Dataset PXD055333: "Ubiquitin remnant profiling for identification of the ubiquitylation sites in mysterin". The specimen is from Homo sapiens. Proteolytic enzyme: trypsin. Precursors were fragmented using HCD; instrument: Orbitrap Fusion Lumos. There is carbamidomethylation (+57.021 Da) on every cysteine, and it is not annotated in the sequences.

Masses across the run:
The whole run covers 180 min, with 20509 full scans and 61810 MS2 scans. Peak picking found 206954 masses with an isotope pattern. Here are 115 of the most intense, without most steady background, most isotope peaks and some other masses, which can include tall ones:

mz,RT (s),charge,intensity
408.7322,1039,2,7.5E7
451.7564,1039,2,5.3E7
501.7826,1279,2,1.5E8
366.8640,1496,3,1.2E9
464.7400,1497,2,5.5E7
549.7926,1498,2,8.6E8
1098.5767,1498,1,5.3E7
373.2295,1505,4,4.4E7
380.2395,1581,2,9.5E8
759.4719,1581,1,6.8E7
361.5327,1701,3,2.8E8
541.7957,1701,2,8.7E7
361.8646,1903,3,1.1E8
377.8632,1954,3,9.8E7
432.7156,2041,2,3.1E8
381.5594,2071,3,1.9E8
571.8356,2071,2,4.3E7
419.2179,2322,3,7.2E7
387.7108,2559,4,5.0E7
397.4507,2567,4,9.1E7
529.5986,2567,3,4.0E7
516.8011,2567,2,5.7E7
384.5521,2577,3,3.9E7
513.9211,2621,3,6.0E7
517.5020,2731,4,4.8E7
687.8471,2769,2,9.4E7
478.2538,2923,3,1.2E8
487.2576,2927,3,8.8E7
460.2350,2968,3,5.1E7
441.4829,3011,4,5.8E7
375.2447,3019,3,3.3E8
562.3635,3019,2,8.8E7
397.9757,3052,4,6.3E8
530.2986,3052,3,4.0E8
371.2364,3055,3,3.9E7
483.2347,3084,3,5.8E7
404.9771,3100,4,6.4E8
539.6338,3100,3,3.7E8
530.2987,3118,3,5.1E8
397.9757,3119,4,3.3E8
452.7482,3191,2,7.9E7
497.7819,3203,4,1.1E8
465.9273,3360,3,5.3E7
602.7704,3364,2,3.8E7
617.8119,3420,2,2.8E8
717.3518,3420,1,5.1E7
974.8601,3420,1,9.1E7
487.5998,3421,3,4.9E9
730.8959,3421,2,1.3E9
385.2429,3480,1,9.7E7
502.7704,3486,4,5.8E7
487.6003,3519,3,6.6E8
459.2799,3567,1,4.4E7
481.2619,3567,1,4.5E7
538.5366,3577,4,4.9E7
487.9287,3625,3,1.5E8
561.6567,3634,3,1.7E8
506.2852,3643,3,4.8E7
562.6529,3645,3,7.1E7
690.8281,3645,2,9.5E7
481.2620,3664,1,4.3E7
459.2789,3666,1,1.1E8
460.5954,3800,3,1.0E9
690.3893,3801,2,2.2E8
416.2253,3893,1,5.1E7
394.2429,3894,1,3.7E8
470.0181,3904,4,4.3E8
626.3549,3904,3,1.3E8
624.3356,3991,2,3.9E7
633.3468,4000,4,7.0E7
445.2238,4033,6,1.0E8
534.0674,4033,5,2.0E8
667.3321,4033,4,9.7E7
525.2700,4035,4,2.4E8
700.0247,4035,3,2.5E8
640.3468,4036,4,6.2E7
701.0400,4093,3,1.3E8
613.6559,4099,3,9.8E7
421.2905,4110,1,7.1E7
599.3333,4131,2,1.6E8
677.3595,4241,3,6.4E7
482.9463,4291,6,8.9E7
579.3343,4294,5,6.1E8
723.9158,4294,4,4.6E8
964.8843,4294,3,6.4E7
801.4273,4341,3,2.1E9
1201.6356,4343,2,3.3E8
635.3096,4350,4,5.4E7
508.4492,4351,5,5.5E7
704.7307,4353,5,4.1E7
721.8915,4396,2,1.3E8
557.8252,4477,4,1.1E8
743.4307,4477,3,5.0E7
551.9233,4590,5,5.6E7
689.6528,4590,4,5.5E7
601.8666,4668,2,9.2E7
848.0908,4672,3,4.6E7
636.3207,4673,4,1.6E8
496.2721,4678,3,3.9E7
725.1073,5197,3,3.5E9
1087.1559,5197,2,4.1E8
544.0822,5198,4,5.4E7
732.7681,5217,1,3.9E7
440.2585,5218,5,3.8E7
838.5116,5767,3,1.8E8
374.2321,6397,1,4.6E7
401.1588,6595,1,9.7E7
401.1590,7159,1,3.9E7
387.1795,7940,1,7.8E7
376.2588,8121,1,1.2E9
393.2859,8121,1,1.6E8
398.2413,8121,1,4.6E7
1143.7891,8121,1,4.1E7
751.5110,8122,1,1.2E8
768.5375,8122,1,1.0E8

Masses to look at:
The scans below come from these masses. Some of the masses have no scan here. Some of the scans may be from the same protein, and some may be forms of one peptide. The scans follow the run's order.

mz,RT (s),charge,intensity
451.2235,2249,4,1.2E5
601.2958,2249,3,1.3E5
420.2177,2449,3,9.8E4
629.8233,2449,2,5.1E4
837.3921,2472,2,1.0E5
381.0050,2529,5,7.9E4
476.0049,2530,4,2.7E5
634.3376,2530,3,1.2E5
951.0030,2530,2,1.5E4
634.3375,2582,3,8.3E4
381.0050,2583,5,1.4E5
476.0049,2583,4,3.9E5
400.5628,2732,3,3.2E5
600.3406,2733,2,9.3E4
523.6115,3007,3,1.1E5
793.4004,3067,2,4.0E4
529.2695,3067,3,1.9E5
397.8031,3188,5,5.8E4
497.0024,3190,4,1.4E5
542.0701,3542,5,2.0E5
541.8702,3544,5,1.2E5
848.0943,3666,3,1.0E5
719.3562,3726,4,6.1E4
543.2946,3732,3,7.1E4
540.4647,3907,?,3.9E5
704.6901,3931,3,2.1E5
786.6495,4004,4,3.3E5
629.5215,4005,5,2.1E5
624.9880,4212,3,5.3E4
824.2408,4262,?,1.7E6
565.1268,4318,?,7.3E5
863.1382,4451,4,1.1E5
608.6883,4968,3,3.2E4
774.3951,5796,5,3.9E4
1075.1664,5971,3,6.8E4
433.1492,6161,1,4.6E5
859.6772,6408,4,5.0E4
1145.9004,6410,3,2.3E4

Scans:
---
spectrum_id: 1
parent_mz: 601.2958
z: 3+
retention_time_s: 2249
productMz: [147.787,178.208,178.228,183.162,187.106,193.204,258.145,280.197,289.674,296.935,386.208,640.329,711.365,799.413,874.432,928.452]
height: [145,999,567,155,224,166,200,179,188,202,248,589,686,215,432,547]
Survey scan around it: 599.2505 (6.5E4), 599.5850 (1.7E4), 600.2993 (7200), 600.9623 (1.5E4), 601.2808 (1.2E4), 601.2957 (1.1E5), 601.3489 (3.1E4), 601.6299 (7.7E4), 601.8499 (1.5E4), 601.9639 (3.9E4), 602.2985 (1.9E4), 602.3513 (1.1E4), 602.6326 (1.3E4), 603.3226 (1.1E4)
Ranking:
- KGK[+114.0429]ADGGAEYATYQTK: toss-up
- K[+114.0429]GKADGGAEYATYQTK: long shot
These differ only in where the modification sits.
Protein: Isoform B of Membrane cofactor protein (CD46, P15529-2) (or a close relative)
Assignments (top candidate): 640.329 -> y5; 711.365 -> y6; 874.432 -> y7; 799.413 -> b8; 928.452 -> b9

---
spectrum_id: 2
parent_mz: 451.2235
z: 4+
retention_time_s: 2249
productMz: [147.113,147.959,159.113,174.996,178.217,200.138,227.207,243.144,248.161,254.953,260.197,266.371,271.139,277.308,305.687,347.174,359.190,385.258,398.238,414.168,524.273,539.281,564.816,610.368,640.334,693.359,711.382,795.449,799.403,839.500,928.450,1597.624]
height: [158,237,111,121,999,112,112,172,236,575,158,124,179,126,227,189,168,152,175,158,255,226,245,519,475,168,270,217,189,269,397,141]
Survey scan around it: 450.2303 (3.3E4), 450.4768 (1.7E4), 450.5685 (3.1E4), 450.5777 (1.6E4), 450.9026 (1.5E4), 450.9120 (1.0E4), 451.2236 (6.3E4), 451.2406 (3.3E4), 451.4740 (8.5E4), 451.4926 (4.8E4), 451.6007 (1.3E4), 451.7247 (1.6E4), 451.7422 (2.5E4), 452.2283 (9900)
Ranking:
- KGK[+114.0429]ADGGAEYATYQTK: toss-up
- K[+114.0429]GKADGGAEYATYQTK: long shot
These differ only in where the modification sits.
Protein: Isoform B of Membrane cofactor protein (CD46, P15529-2) (or a close relative)
Assignments (top candidate): 147.113 -> y1; 248.161 -> y2; 539.281 -> y4; 640.334 -> y5; 799.403 -> b8; 928.450 -> b9; 359.190 -> y3-NH3; 693.359 -> y6-H2O

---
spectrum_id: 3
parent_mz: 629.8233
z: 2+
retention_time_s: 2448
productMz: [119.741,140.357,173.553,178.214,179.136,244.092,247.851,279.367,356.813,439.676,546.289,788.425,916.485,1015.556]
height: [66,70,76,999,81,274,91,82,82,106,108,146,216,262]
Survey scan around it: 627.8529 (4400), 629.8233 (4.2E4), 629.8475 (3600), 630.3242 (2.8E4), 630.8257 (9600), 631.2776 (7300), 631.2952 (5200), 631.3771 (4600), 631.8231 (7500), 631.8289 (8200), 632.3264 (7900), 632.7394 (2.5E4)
Ranking:
- DQVQK[+114.0429]LEER: near certain
Protein: Centrosome-associated protein CEP250 (CEP250, Q9BV73)
Assignments: 546.289 -> y4; 788.425 -> y5; 916.485 -> y6; 1015.556 -> y7; 244.092 -> b2

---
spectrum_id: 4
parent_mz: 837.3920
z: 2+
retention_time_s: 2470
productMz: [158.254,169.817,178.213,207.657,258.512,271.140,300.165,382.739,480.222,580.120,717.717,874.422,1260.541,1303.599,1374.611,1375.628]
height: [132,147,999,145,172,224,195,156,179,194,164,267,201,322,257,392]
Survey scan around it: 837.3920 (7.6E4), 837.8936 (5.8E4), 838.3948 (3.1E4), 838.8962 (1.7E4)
Ranking:
- GK[+114.0429]ADGGAEYATYQTK: toss-up
Protein: Isoform B of Membrane cofactor protein (CD46, P15529-2) (or a close relative), if the peptide is right
Assignments: 874.422 -> y7; 1303.599 -> y12; 1374.611 -> y13; 300.165 -> b2

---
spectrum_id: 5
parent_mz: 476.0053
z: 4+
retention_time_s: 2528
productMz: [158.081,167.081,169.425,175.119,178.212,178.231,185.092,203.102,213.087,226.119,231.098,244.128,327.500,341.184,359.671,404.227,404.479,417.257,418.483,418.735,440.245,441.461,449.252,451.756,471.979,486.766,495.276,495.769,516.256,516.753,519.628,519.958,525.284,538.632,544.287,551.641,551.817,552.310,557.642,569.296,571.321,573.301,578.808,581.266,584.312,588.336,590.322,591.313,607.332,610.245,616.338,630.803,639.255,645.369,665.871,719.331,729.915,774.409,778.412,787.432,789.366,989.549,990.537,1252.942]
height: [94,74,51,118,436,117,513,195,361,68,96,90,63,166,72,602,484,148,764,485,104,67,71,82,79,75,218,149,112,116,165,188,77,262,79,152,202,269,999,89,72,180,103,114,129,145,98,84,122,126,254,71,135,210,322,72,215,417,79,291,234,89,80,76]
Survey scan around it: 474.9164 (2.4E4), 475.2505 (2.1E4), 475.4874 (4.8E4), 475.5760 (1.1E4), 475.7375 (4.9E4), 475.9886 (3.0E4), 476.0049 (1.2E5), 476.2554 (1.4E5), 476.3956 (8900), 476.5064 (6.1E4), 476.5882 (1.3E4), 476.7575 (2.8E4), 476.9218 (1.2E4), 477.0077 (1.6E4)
Ranking:
- ETPDKVELSKEEVK[+114.0429]R: near certain
Protein: Periodic tryptophan protein 1 homolog (PWP1, Q13610)
Assignments: 175.119 -> y1; 417.257 -> y2; 645.369 -> y4; 774.409 -> y5; 451.756 -> y6²⁺; 989.549 -> y7; 495.276 -> y7²⁺; 551.817 -> y8²⁺; 616.338 -> y9²⁺; 665.871 -> y10²⁺; 729.915 -> y11²⁺; 787.432 -> y12²⁺; 525.284 -> y12³⁺; 557.642 -> y13³⁺; 418.483 -> y13⁴⁺; 591.313 -> y14³⁺; 231.098 -> b2; 486.766 -> y7-NH3²⁺; 607.332 -> y9-H2O²⁺; 213.087 -> b2-H2O; 203.102 -> a2; 341.184 -> int(PDK); 569.296 -> int(PDKVE); 418.735 -> y13⁴⁺ 13C

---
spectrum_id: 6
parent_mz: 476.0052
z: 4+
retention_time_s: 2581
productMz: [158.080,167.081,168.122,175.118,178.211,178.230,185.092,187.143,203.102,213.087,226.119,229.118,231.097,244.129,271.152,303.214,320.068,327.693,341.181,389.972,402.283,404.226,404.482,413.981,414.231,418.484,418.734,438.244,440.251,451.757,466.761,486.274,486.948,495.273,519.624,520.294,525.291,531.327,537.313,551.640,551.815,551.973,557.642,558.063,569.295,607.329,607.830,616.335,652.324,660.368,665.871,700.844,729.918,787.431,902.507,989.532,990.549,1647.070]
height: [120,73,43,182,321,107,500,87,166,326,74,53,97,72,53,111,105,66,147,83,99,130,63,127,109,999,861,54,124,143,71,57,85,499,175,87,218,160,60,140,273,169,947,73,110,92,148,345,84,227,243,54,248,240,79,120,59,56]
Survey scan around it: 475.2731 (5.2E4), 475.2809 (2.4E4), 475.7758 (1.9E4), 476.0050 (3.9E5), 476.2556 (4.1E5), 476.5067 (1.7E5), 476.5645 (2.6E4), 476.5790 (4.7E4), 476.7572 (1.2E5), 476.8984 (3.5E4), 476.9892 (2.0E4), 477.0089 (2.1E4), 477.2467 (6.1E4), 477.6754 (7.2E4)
Same precursor as scan 5. A modification may sit on another residue here, which would move the fragments between the two sites. The peaks in common include that scan's y8²⁺, y9²⁺, y10²⁺, y11²⁺, y12²⁺, y12³⁺, y13³⁺ and y13⁴⁺.
Ranking:
- ETPDKVELSK[+114.0429]EEVKR: near certain
Protein: Periodic tryptophan protein 1 homolog (PWP1, Q13610)
Assignments: 175.118 -> y1; 303.214 -> y2; 402.283 -> y3; 531.327 -> y4; 660.368 -> y5; 902.507 -> y6; 451.757 -> y6²⁺; 989.532 -> y7; 495.273 -> y7²⁺; 551.815 -> y8²⁺; 616.335 -> y9²⁺; 665.871 -> y10²⁺; 729.918 -> y11²⁺; 486.948 -> y11³⁺; 787.431 -> y12²⁺; 525.291 -> y12³⁺; 557.642 -> y13³⁺; 418.484 -> y13⁴⁺; 231.097 -> b2; 607.329 -> y9-H2O²⁺; 213.087 -> b2-H2O; 652.324 -> b6-H2O; 203.102 -> a2; 229.118 -> int(VE); 244.129 -> int(DK); 341.181 -> int(PDK); 440.251 -> int(PDKV); 569.295 -> int(PDKVE); 418.734 -> y13⁴⁺ 13C

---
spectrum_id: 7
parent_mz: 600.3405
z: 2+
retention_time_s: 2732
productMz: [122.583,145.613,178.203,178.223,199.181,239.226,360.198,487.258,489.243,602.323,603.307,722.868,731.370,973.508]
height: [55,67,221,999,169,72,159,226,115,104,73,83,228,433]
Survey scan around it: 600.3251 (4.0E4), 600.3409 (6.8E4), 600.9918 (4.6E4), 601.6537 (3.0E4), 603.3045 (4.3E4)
Ranking:
- LIK[+114.0429]ELEGQR: near certain
Protein: Centrosome-associated protein CEP250 (CEP250, Q9BV73)
Assignments: 360.198 -> y3; 489.243 -> y4; 602.323 -> y5; 731.370 -> y6; 973.508 -> y7; 487.258 -> y7²⁺; 199.181 -> a2

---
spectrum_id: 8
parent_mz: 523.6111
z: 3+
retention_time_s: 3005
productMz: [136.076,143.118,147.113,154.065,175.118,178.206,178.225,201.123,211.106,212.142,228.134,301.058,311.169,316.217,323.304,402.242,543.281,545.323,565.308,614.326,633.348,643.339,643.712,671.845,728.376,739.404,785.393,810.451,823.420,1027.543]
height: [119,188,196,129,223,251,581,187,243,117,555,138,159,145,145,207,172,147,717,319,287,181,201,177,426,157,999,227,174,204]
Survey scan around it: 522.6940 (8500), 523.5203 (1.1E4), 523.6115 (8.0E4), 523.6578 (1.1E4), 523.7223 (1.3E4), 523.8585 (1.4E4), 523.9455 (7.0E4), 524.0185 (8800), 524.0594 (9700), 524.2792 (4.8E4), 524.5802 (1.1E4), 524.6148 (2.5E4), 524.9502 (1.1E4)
Ranking:
- VQVTNK[+114.0429]GYYNLR: near certain
Protein: Diacylglycerol kinase epsilon (DGKE, P52429)
Assignments: 175.118 -> y1; 402.242 -> y3; 565.308 -> y4; 728.376 -> y5; 785.393 -> y6; 1027.543 -> y7; 228.134 -> b2; 211.106 -> b2-NH3; 201.123 -> int(VT); 136.076 -> Y immonium

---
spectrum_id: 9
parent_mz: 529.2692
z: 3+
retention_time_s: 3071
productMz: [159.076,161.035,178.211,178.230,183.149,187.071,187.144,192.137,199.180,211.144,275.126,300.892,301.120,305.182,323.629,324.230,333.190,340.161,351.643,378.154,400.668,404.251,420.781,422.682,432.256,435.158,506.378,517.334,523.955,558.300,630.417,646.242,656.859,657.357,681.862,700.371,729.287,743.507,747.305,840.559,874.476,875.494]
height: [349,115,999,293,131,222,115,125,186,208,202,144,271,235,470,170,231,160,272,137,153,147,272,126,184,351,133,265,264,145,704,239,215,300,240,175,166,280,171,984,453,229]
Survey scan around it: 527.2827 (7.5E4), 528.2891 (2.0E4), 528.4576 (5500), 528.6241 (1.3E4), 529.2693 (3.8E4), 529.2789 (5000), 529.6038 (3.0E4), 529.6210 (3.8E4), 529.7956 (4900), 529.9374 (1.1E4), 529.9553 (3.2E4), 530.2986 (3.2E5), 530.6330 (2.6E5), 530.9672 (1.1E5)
Ranking:
- DASPNQVAEK[+114.0429]VASR: very likely
Protein: ER membrane protein complex subunit 8 (EMC8, O43402)
Assignments: 333.190 -> y3; 432.256 -> y4; 874.476 -> y7; 656.859 -> y11²⁺; 700.371 -> y12²⁺; 187.071 -> b2; 657.357 -> y5-NH3; 159.076 -> a2

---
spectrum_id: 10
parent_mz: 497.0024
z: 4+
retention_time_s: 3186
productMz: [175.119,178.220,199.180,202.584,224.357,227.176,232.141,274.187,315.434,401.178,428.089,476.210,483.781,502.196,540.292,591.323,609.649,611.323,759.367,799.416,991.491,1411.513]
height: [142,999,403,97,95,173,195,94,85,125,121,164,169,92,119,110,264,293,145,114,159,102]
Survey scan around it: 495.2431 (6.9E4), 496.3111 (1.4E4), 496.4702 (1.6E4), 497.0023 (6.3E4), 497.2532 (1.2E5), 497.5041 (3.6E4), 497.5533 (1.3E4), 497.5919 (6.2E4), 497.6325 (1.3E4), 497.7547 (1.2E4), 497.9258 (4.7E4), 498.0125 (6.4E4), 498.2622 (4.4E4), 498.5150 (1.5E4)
Ranking:
- SATDRDLMELK[+114.0429]AEHVR: very likely
Protein: Centrosome-associated protein CEP250 (CEP250, Q9BV73)
Assignments: 175.119 -> y1; 274.187 -> y2; 540.292 -> y4; 611.323 -> y5; 483.781 -> y7²⁺; 609.649 -> y14³⁺; 759.367 -> b7

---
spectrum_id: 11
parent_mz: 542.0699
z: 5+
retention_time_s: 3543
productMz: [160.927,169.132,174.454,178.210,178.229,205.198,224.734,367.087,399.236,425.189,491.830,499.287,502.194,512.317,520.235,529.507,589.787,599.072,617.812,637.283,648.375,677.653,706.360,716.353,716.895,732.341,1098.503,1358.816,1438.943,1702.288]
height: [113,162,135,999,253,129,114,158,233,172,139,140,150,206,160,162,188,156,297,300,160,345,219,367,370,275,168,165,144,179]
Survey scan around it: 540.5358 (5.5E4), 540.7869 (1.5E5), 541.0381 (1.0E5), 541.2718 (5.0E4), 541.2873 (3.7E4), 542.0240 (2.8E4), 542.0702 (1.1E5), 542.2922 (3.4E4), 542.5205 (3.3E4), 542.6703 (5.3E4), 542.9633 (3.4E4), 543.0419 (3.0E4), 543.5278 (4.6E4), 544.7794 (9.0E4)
Ranking:
- RLELYFRPK[+114.0429]DPYCHPVCANR at M+1: very likely
Protein: General transcription factor 3C polypeptide 5 (GTF3C5, Q9Y5Q8)
Assignments: 520.235 -> y4; 716.353 -> y6; 637.283 -> y10²⁺; 425.189 -> y10³⁺; 677.653 -> y15³⁺; 399.236 -> b3; 512.317 -> b4; 716.895 -> b10²⁺

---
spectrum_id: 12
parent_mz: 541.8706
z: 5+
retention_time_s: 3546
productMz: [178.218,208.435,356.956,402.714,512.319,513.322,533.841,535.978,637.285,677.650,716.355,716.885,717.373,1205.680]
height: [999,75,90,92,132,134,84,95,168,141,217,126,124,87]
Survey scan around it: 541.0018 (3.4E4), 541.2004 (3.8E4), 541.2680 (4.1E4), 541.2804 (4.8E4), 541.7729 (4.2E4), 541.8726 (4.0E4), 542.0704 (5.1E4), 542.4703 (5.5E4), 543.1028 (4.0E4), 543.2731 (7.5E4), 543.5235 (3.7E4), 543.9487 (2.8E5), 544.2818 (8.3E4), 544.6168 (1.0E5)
Ranking:
- RLELYFRPK[+114.0429]DPYCHPVCANR: toss-up
Protein: General transcription factor 3C polypeptide 5 (GTF3C5, Q9Y5Q8), if the peptide is right
Assignments: 716.355 -> y6; 637.285 -> y10²⁺; 677.650 -> y15³⁺; 512.319 -> b4; 716.885 -> b10²⁺

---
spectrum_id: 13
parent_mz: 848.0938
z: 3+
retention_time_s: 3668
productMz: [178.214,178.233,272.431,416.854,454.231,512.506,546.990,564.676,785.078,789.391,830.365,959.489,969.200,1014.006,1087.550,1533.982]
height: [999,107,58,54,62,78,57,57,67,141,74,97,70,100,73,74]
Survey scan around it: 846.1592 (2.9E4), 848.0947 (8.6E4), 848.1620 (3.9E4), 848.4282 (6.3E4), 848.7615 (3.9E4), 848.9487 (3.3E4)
Ranking:
- TSSQLVTMHDLK[+114.0429]QGLGPSGTSGAR: toss-up
Protein: General transcription factor 3C polypeptide 5 (GTF3C5, Q9Y5Q8), if the peptide is right
Assignments: 789.391 -> y9; 959.489 -> y11; 1087.550 -> y12

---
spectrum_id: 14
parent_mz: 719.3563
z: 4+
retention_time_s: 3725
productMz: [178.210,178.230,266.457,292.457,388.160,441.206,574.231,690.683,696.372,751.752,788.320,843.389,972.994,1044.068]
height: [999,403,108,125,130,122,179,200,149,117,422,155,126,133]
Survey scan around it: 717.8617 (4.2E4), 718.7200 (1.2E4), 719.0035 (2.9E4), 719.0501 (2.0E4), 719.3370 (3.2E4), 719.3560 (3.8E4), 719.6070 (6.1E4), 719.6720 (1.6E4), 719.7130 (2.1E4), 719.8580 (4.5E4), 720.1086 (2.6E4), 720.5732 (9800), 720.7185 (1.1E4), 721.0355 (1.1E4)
Ranking: no peptide assigned

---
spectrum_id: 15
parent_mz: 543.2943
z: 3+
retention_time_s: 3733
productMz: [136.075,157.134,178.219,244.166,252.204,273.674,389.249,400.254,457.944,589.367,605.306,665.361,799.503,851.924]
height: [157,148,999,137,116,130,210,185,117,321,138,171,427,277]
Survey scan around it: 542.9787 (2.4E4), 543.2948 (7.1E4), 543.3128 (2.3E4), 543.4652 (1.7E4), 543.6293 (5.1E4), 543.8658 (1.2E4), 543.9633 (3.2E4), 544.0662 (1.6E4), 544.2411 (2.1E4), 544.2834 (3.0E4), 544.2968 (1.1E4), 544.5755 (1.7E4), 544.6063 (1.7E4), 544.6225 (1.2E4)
Ranking:
- STYNYSLPITVK[+114.0429]K: likely
- STYNYSLPITVKK[+114.0429]: long shot
These differ only in where the modification sits.
Protein: General transcription factor 3C polypeptide 5 (GTF3C5, Q9Y5Q8)
Assignments (top candidate): 389.249 -> y2; 589.367 -> y4; 799.503 -> y6; 400.254 -> y6²⁺; 136.075 -> Y immonium

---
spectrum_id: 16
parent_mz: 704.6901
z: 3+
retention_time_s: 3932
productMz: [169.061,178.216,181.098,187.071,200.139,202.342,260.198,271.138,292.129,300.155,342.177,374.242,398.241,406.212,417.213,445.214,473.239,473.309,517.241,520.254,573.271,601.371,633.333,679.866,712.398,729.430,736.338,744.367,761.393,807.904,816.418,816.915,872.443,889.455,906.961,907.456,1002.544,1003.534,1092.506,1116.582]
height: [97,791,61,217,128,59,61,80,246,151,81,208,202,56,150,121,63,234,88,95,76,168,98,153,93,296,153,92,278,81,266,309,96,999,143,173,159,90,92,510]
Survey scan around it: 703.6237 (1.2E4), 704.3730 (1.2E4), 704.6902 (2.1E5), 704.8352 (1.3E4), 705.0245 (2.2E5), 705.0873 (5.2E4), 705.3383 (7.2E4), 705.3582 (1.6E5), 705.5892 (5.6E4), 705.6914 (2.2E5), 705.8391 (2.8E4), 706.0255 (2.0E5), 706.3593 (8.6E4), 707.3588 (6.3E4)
Ranking:
- EGLYQYK[+114.0429]NICQQVNIK: near certain
Protein: Eukaryotic translation initiation factor 3 subunit A (EIF3A, Q14152)
Assignments: 260.198 -> y2; 374.242 -> y3; 473.309 -> y4; 601.371 -> y5; 729.430 -> y6; 889.455 -> y7; 1002.544 -> y8; 1116.582 -> y9; 679.866 -> y10²⁺; 761.393 -> y11²⁺; 906.961 -> y13²⁺; 187.071 -> b2; 300.155 -> b3; 712.398 -> y6-NH3; 872.443 -> y7-NH3; 816.915 -> y12-NH3²⁺; 169.061 -> b2-H2O; 445.214 -> b4-H2O; 573.271 -> b5-H2O; 736.338 -> b6-H2O; 1092.506 -> b8-H2O; 292.129 -> int(YQ); 342.177 -> int(QVN); 406.212 -> int(YK[+114.0429]); 520.254 -> int(YK[+114.0429]N); 633.333 -> int(YK[+114.0429]NI); 907.456 -> y13²⁺ 13C

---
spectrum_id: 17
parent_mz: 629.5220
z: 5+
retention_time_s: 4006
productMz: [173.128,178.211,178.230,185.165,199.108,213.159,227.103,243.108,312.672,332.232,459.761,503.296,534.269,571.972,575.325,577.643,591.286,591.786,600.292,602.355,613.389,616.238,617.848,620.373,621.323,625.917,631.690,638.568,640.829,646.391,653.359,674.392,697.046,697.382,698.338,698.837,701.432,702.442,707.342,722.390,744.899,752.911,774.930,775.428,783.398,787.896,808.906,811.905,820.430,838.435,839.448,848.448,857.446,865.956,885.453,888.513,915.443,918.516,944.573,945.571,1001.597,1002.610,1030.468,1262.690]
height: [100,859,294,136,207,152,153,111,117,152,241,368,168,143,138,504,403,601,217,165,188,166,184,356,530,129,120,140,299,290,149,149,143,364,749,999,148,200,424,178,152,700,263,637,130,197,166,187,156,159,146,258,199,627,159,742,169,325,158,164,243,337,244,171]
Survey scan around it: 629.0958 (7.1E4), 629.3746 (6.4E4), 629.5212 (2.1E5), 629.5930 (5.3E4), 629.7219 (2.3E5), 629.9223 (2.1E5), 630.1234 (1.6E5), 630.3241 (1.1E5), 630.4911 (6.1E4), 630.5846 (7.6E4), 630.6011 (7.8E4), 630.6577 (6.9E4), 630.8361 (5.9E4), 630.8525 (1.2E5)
Ranking:
- QAALK[+114.0429]SHYADVDPENQNFLLESNLGKK: very likely
Protein: Sodium-coupled neutral amino acid symporter 2 (SLC38A2, Q96QD8)
Assignments: 332.232 -> y3; 646.391 -> y6; 775.428 -> y7; 888.513 -> y8; 1001.597 -> y9; 752.911 -> y13²⁺; 865.956 -> y15²⁺; 577.643 -> y15³⁺; 600.292 -> b10²⁺; 707.342 -> b12²⁺; 808.906 -> y14-NH3²⁺; 857.446 -> y15-NH3²⁺; 534.269 -> b9-NH3²⁺; 591.286 -> b10-H2O²⁺; 591.786 -> b10-NH3²⁺; 640.829 -> b11-H2O²⁺; 698.338 -> b12-H2O²⁺; 698.837 -> b12-NH3²⁺; 625.917 -> precursor-H2O⁵⁺; 199.108 -> int(PE-CO); 227.103 -> int(PE); 243.108 -> int(NQ)

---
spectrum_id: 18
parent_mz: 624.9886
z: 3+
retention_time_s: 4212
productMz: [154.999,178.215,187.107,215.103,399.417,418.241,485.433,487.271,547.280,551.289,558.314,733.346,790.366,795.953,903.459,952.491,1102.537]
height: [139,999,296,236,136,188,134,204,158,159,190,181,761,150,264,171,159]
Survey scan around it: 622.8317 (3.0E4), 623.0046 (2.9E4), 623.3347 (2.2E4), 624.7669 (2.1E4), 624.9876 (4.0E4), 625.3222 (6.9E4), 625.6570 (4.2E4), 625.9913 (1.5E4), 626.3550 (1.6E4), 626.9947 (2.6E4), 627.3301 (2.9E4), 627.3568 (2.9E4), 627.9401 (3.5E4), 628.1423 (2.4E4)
Ranking:
- DVAK[+114.0429]MLPTLGGEEGVSR: very likely
Protein: General transcription factor 3C polypeptide 5 (GTF3C5, Q9Y5Q8)
Assignments: 418.241 -> y4; 547.280 -> y5; 733.346 -> y7; 790.366 -> y8; 903.459 -> y9; 551.289 -> y11²⁺; 215.103 -> b2; 952.491 -> b8-H2O; 187.107 -> a2; 487.271 -> int(K[+114.0429]ML)

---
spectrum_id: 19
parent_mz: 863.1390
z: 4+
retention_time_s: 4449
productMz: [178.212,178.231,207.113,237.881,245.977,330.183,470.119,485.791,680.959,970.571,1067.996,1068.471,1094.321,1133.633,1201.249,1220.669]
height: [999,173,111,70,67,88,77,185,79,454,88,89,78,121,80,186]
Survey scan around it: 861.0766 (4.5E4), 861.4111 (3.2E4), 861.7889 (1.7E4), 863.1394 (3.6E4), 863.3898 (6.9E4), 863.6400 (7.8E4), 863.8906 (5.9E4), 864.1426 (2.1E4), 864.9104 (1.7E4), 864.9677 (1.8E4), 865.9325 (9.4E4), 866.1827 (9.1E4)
Ranking:
- FSISPDEDSSSYSSNSDFNYSYPTK[+114.0429]QAALK: toss-up
- FSISPDEDSSSYSSNSDFNYSYPTKQAALK[+114.0429]: long shot
These differ only in where the modification sits.
Protein: Sodium-coupled neutral amino acid symporter 2 (SLC38A2, Q96QD8), if the peptide is right
Assignments (top candidate): 970.571 -> y8; 485.791 -> y8²⁺; 1133.633 -> y9; 1220.669 -> y10; 1067.996 -> y18²⁺; 330.183 -> b3-H2O; 207.113 -> a2

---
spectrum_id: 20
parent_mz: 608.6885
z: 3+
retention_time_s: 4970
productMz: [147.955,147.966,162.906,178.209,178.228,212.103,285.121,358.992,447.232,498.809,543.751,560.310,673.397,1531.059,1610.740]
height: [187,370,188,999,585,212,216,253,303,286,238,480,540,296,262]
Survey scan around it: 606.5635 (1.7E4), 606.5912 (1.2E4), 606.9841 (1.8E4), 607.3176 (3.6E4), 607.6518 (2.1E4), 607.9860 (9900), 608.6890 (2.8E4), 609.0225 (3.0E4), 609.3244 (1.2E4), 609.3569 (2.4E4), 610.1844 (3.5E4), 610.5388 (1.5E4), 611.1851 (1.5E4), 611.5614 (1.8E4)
Ranking:
- LGK[+114.0429]QWTPLIILANSR: very likely
Protein: Diacylglycerol kinase epsilon (DGKE, P52429)
Assignments: 447.232 -> y4; 560.310 -> y5; 673.397 -> y6; 498.809 -> y9²⁺

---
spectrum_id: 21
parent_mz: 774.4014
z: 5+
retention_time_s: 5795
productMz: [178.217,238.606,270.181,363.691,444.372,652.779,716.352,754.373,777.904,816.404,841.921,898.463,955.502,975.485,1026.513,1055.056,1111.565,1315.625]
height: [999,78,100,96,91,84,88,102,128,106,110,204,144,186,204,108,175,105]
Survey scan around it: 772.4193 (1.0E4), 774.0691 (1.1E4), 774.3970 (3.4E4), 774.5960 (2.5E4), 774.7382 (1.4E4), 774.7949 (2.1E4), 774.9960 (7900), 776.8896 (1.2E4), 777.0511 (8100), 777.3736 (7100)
Ranking:
- QEVKEK[+114.0429]EADFLAQEAQLLEELEASHITEQQLR at M+1: long shot
- QEVK[+114.0429]EKEADFLAQEAQLLEELEASHITEQQLR at M+1: long shot
- QNPMATEKLLSLLPEYVVPYM[+15.9949]IHLLAHDPDFTR: long shot
Protein: Centrosome-associated protein CEP250 (CEP250, Q9BV73), if the peptide is right
Assignments (top candidate): 1111.565 -> y9; 841.921 -> y14²⁺; 898.463 -> y15²⁺; 716.352 -> b11²⁺

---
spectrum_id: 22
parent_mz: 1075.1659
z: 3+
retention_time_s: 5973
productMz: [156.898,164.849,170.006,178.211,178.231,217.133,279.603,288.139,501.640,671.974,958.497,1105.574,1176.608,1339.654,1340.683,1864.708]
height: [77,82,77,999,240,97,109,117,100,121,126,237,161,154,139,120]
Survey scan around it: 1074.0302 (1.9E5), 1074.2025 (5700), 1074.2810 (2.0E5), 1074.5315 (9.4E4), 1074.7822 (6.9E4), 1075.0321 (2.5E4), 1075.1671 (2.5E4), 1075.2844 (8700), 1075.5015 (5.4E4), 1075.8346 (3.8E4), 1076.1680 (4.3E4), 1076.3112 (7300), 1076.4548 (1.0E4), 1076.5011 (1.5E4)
Ranking:
- MGVLFCSSCCPDLPFIYAFGGQK[+114.0429]EGLR: toss-up
Protein: Periodic tryptophan protein 1 homolog (PWP1, Q13610), if the peptide is right
Assignments: 958.497 -> y8; 1105.574 -> y9; 1176.608 -> y10; 1339.654 -> y11; 288.139 -> b3

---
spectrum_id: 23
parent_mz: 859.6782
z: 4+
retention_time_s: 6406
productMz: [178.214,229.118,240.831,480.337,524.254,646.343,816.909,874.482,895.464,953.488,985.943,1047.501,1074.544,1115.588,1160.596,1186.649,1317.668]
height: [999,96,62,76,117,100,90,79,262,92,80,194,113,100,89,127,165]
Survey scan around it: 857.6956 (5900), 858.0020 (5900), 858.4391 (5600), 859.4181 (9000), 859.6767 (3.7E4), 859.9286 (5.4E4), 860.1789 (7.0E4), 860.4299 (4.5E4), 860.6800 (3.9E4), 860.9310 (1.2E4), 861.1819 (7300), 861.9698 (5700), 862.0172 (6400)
Ranking:
- AFKDIDIEDLEELDPDFIMAK[+114.0429]QVEQLEK: very likely
Protein: Eukaryotic translation initiation factor 3 subunit A (EIF3A, Q14152)
Assignments: 646.343 -> y5; 1186.649 -> y9; 1317.668 -> y10; 895.464 -> y14²⁺; 1047.501 -> b9; 524.254 -> b9²⁺; 1160.596 -> b10; 229.118 -> int(DI)

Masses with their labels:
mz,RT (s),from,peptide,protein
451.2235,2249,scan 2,KGK[+114.0429]ADGGAEYATYQTK (site uncertain),CD46 (or a close relative)
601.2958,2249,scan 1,KGK[+114.0429]ADGGAEYATYQTK (site uncertain),CD46 (or a close relative)
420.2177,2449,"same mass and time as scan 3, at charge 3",DQVQK[+114.0429]LEER,CEP250
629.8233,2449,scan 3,DQVQK[+114.0429]LEER,CEP250
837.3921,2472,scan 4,GK[+114.0429]ADGGAEYATYQTK (uncertain),"CD46 (or a close relative), if the peptide is right"
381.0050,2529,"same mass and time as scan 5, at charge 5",ETPDKVELSKEEVK[+114.0429]R,PWP1
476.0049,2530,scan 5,ETPDKVELSKEEVK[+114.0429]R,PWP1
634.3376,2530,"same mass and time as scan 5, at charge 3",ETPDKVELSKEEVK[+114.0429]R,PWP1
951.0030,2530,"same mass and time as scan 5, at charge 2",ETPDKVELSKEEVK[+114.0429]R,PWP1
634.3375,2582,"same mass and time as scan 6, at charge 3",ETPDKVELSK[+114.0429]EEVKR,PWP1
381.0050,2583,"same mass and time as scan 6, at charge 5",ETPDKVELSK[+114.0429]EEVKR,PWP1
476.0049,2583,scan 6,ETPDKVELSK[+114.0429]EEVKR,PWP1
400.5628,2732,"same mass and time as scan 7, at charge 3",LIK[+114.0429]ELEGQR,CEP250
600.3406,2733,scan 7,LIK[+114.0429]ELEGQR,CEP250
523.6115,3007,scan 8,VQVTNK[+114.0429]GYYNLR,DGKE
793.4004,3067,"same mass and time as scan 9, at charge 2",DASPNQVAEK[+114.0429]VASR,EMC8
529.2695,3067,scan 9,DASPNQVAEK[+114.0429]VASR,EMC8
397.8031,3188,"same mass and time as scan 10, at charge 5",SATDRDLMELK[+114.0429]AEHVR,CEP250
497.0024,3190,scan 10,SATDRDLMELK[+114.0429]AEHVR,CEP250
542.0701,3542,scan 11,RLELYFRPK[+114.0429]DPYCHPVCANR at M+1,GTF3C5
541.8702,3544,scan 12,RLELYFRPK[+114.0429]DPYCHPVCANR (uncertain),"GTF3C5, if the peptide is right"
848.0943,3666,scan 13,TSSQLVTMHDLK[+114.0429]QGLGPSGTSGAR (uncertain),"GTF3C5, if the peptide is right"
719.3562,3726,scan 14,no label,-
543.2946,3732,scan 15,STYNYSLPITVK[+114.0429]K (site uncertain),GTF3C5
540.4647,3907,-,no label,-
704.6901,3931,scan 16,EGLYQYK[+114.0429]NICQQVNIK,EIF3A
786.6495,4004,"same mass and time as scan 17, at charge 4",QAALK[+114.0429]SHYADVDPENQNFLLESNLGKK,SLC38A2
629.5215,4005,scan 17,QAALK[+114.0429]SHYADVDPENQNFLLESNLGKK,SLC38A2
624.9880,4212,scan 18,DVAK[+114.0429]MLPTLGGEEGVSR,GTF3C5
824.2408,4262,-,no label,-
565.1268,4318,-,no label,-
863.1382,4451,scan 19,FSISPDEDSSSYSSNSDFNYSYPTK[+114.0429]QAALK (uncertain),"SLC38A2, if the peptide is right"
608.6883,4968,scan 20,LGK[+114.0429]QWTPLIILANSR,DGKE
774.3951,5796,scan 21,QEVKEK[+114.0429]EADFLAQEAQLLEELEASHITEQQLR at M+1 (only a guess),"CEP250, if the peptide is right"
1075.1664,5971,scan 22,MGVLFCSSCCPDLPFIYAFGGQK[+114.0429]EGLR (uncertain),"PWP1, if the peptide is right"
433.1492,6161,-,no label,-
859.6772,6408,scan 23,AFKDIDIEDLEELDPDFIMAK[+114.0429]QVEQLEK,EIF3A
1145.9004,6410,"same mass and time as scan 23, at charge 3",AFKDIDIEDLEELDPDFIMAK[+114.0429]QVEQLEK,EIF3A

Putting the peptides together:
- Scans 3, 7 and 10: 3 peptides of Centrosome-associated protein CEP250 (CEP250, Q9BV73). These scans cover residues 196-211, 1264-1272 and 1575-1583 of its 2442 residues. Scan 21 may belong here too.
- Scans 8 and 20: 2 peptides of Diacylglycerol kinase epsilon (DGKE, P52429). These scans cover residues 213-227 and 352-363 of its 567 residues.
- Scans 11, 15 and 18: 3 peptides of General transcription factor 3C polypeptide 5 (GTF3C5, Q9Y5Q8). These scans cover residues 35-51, 59-78 and 343-355 of its 519 residues. Scans 12 and 13 may belong here too.
- Scans 16 and 23: 2 peptides of Eukaryotic translation initiation factor 3 subunit A (EIF3A, Q14152). These scans cover residues 69-84 and 652-679 of its 1382 residues.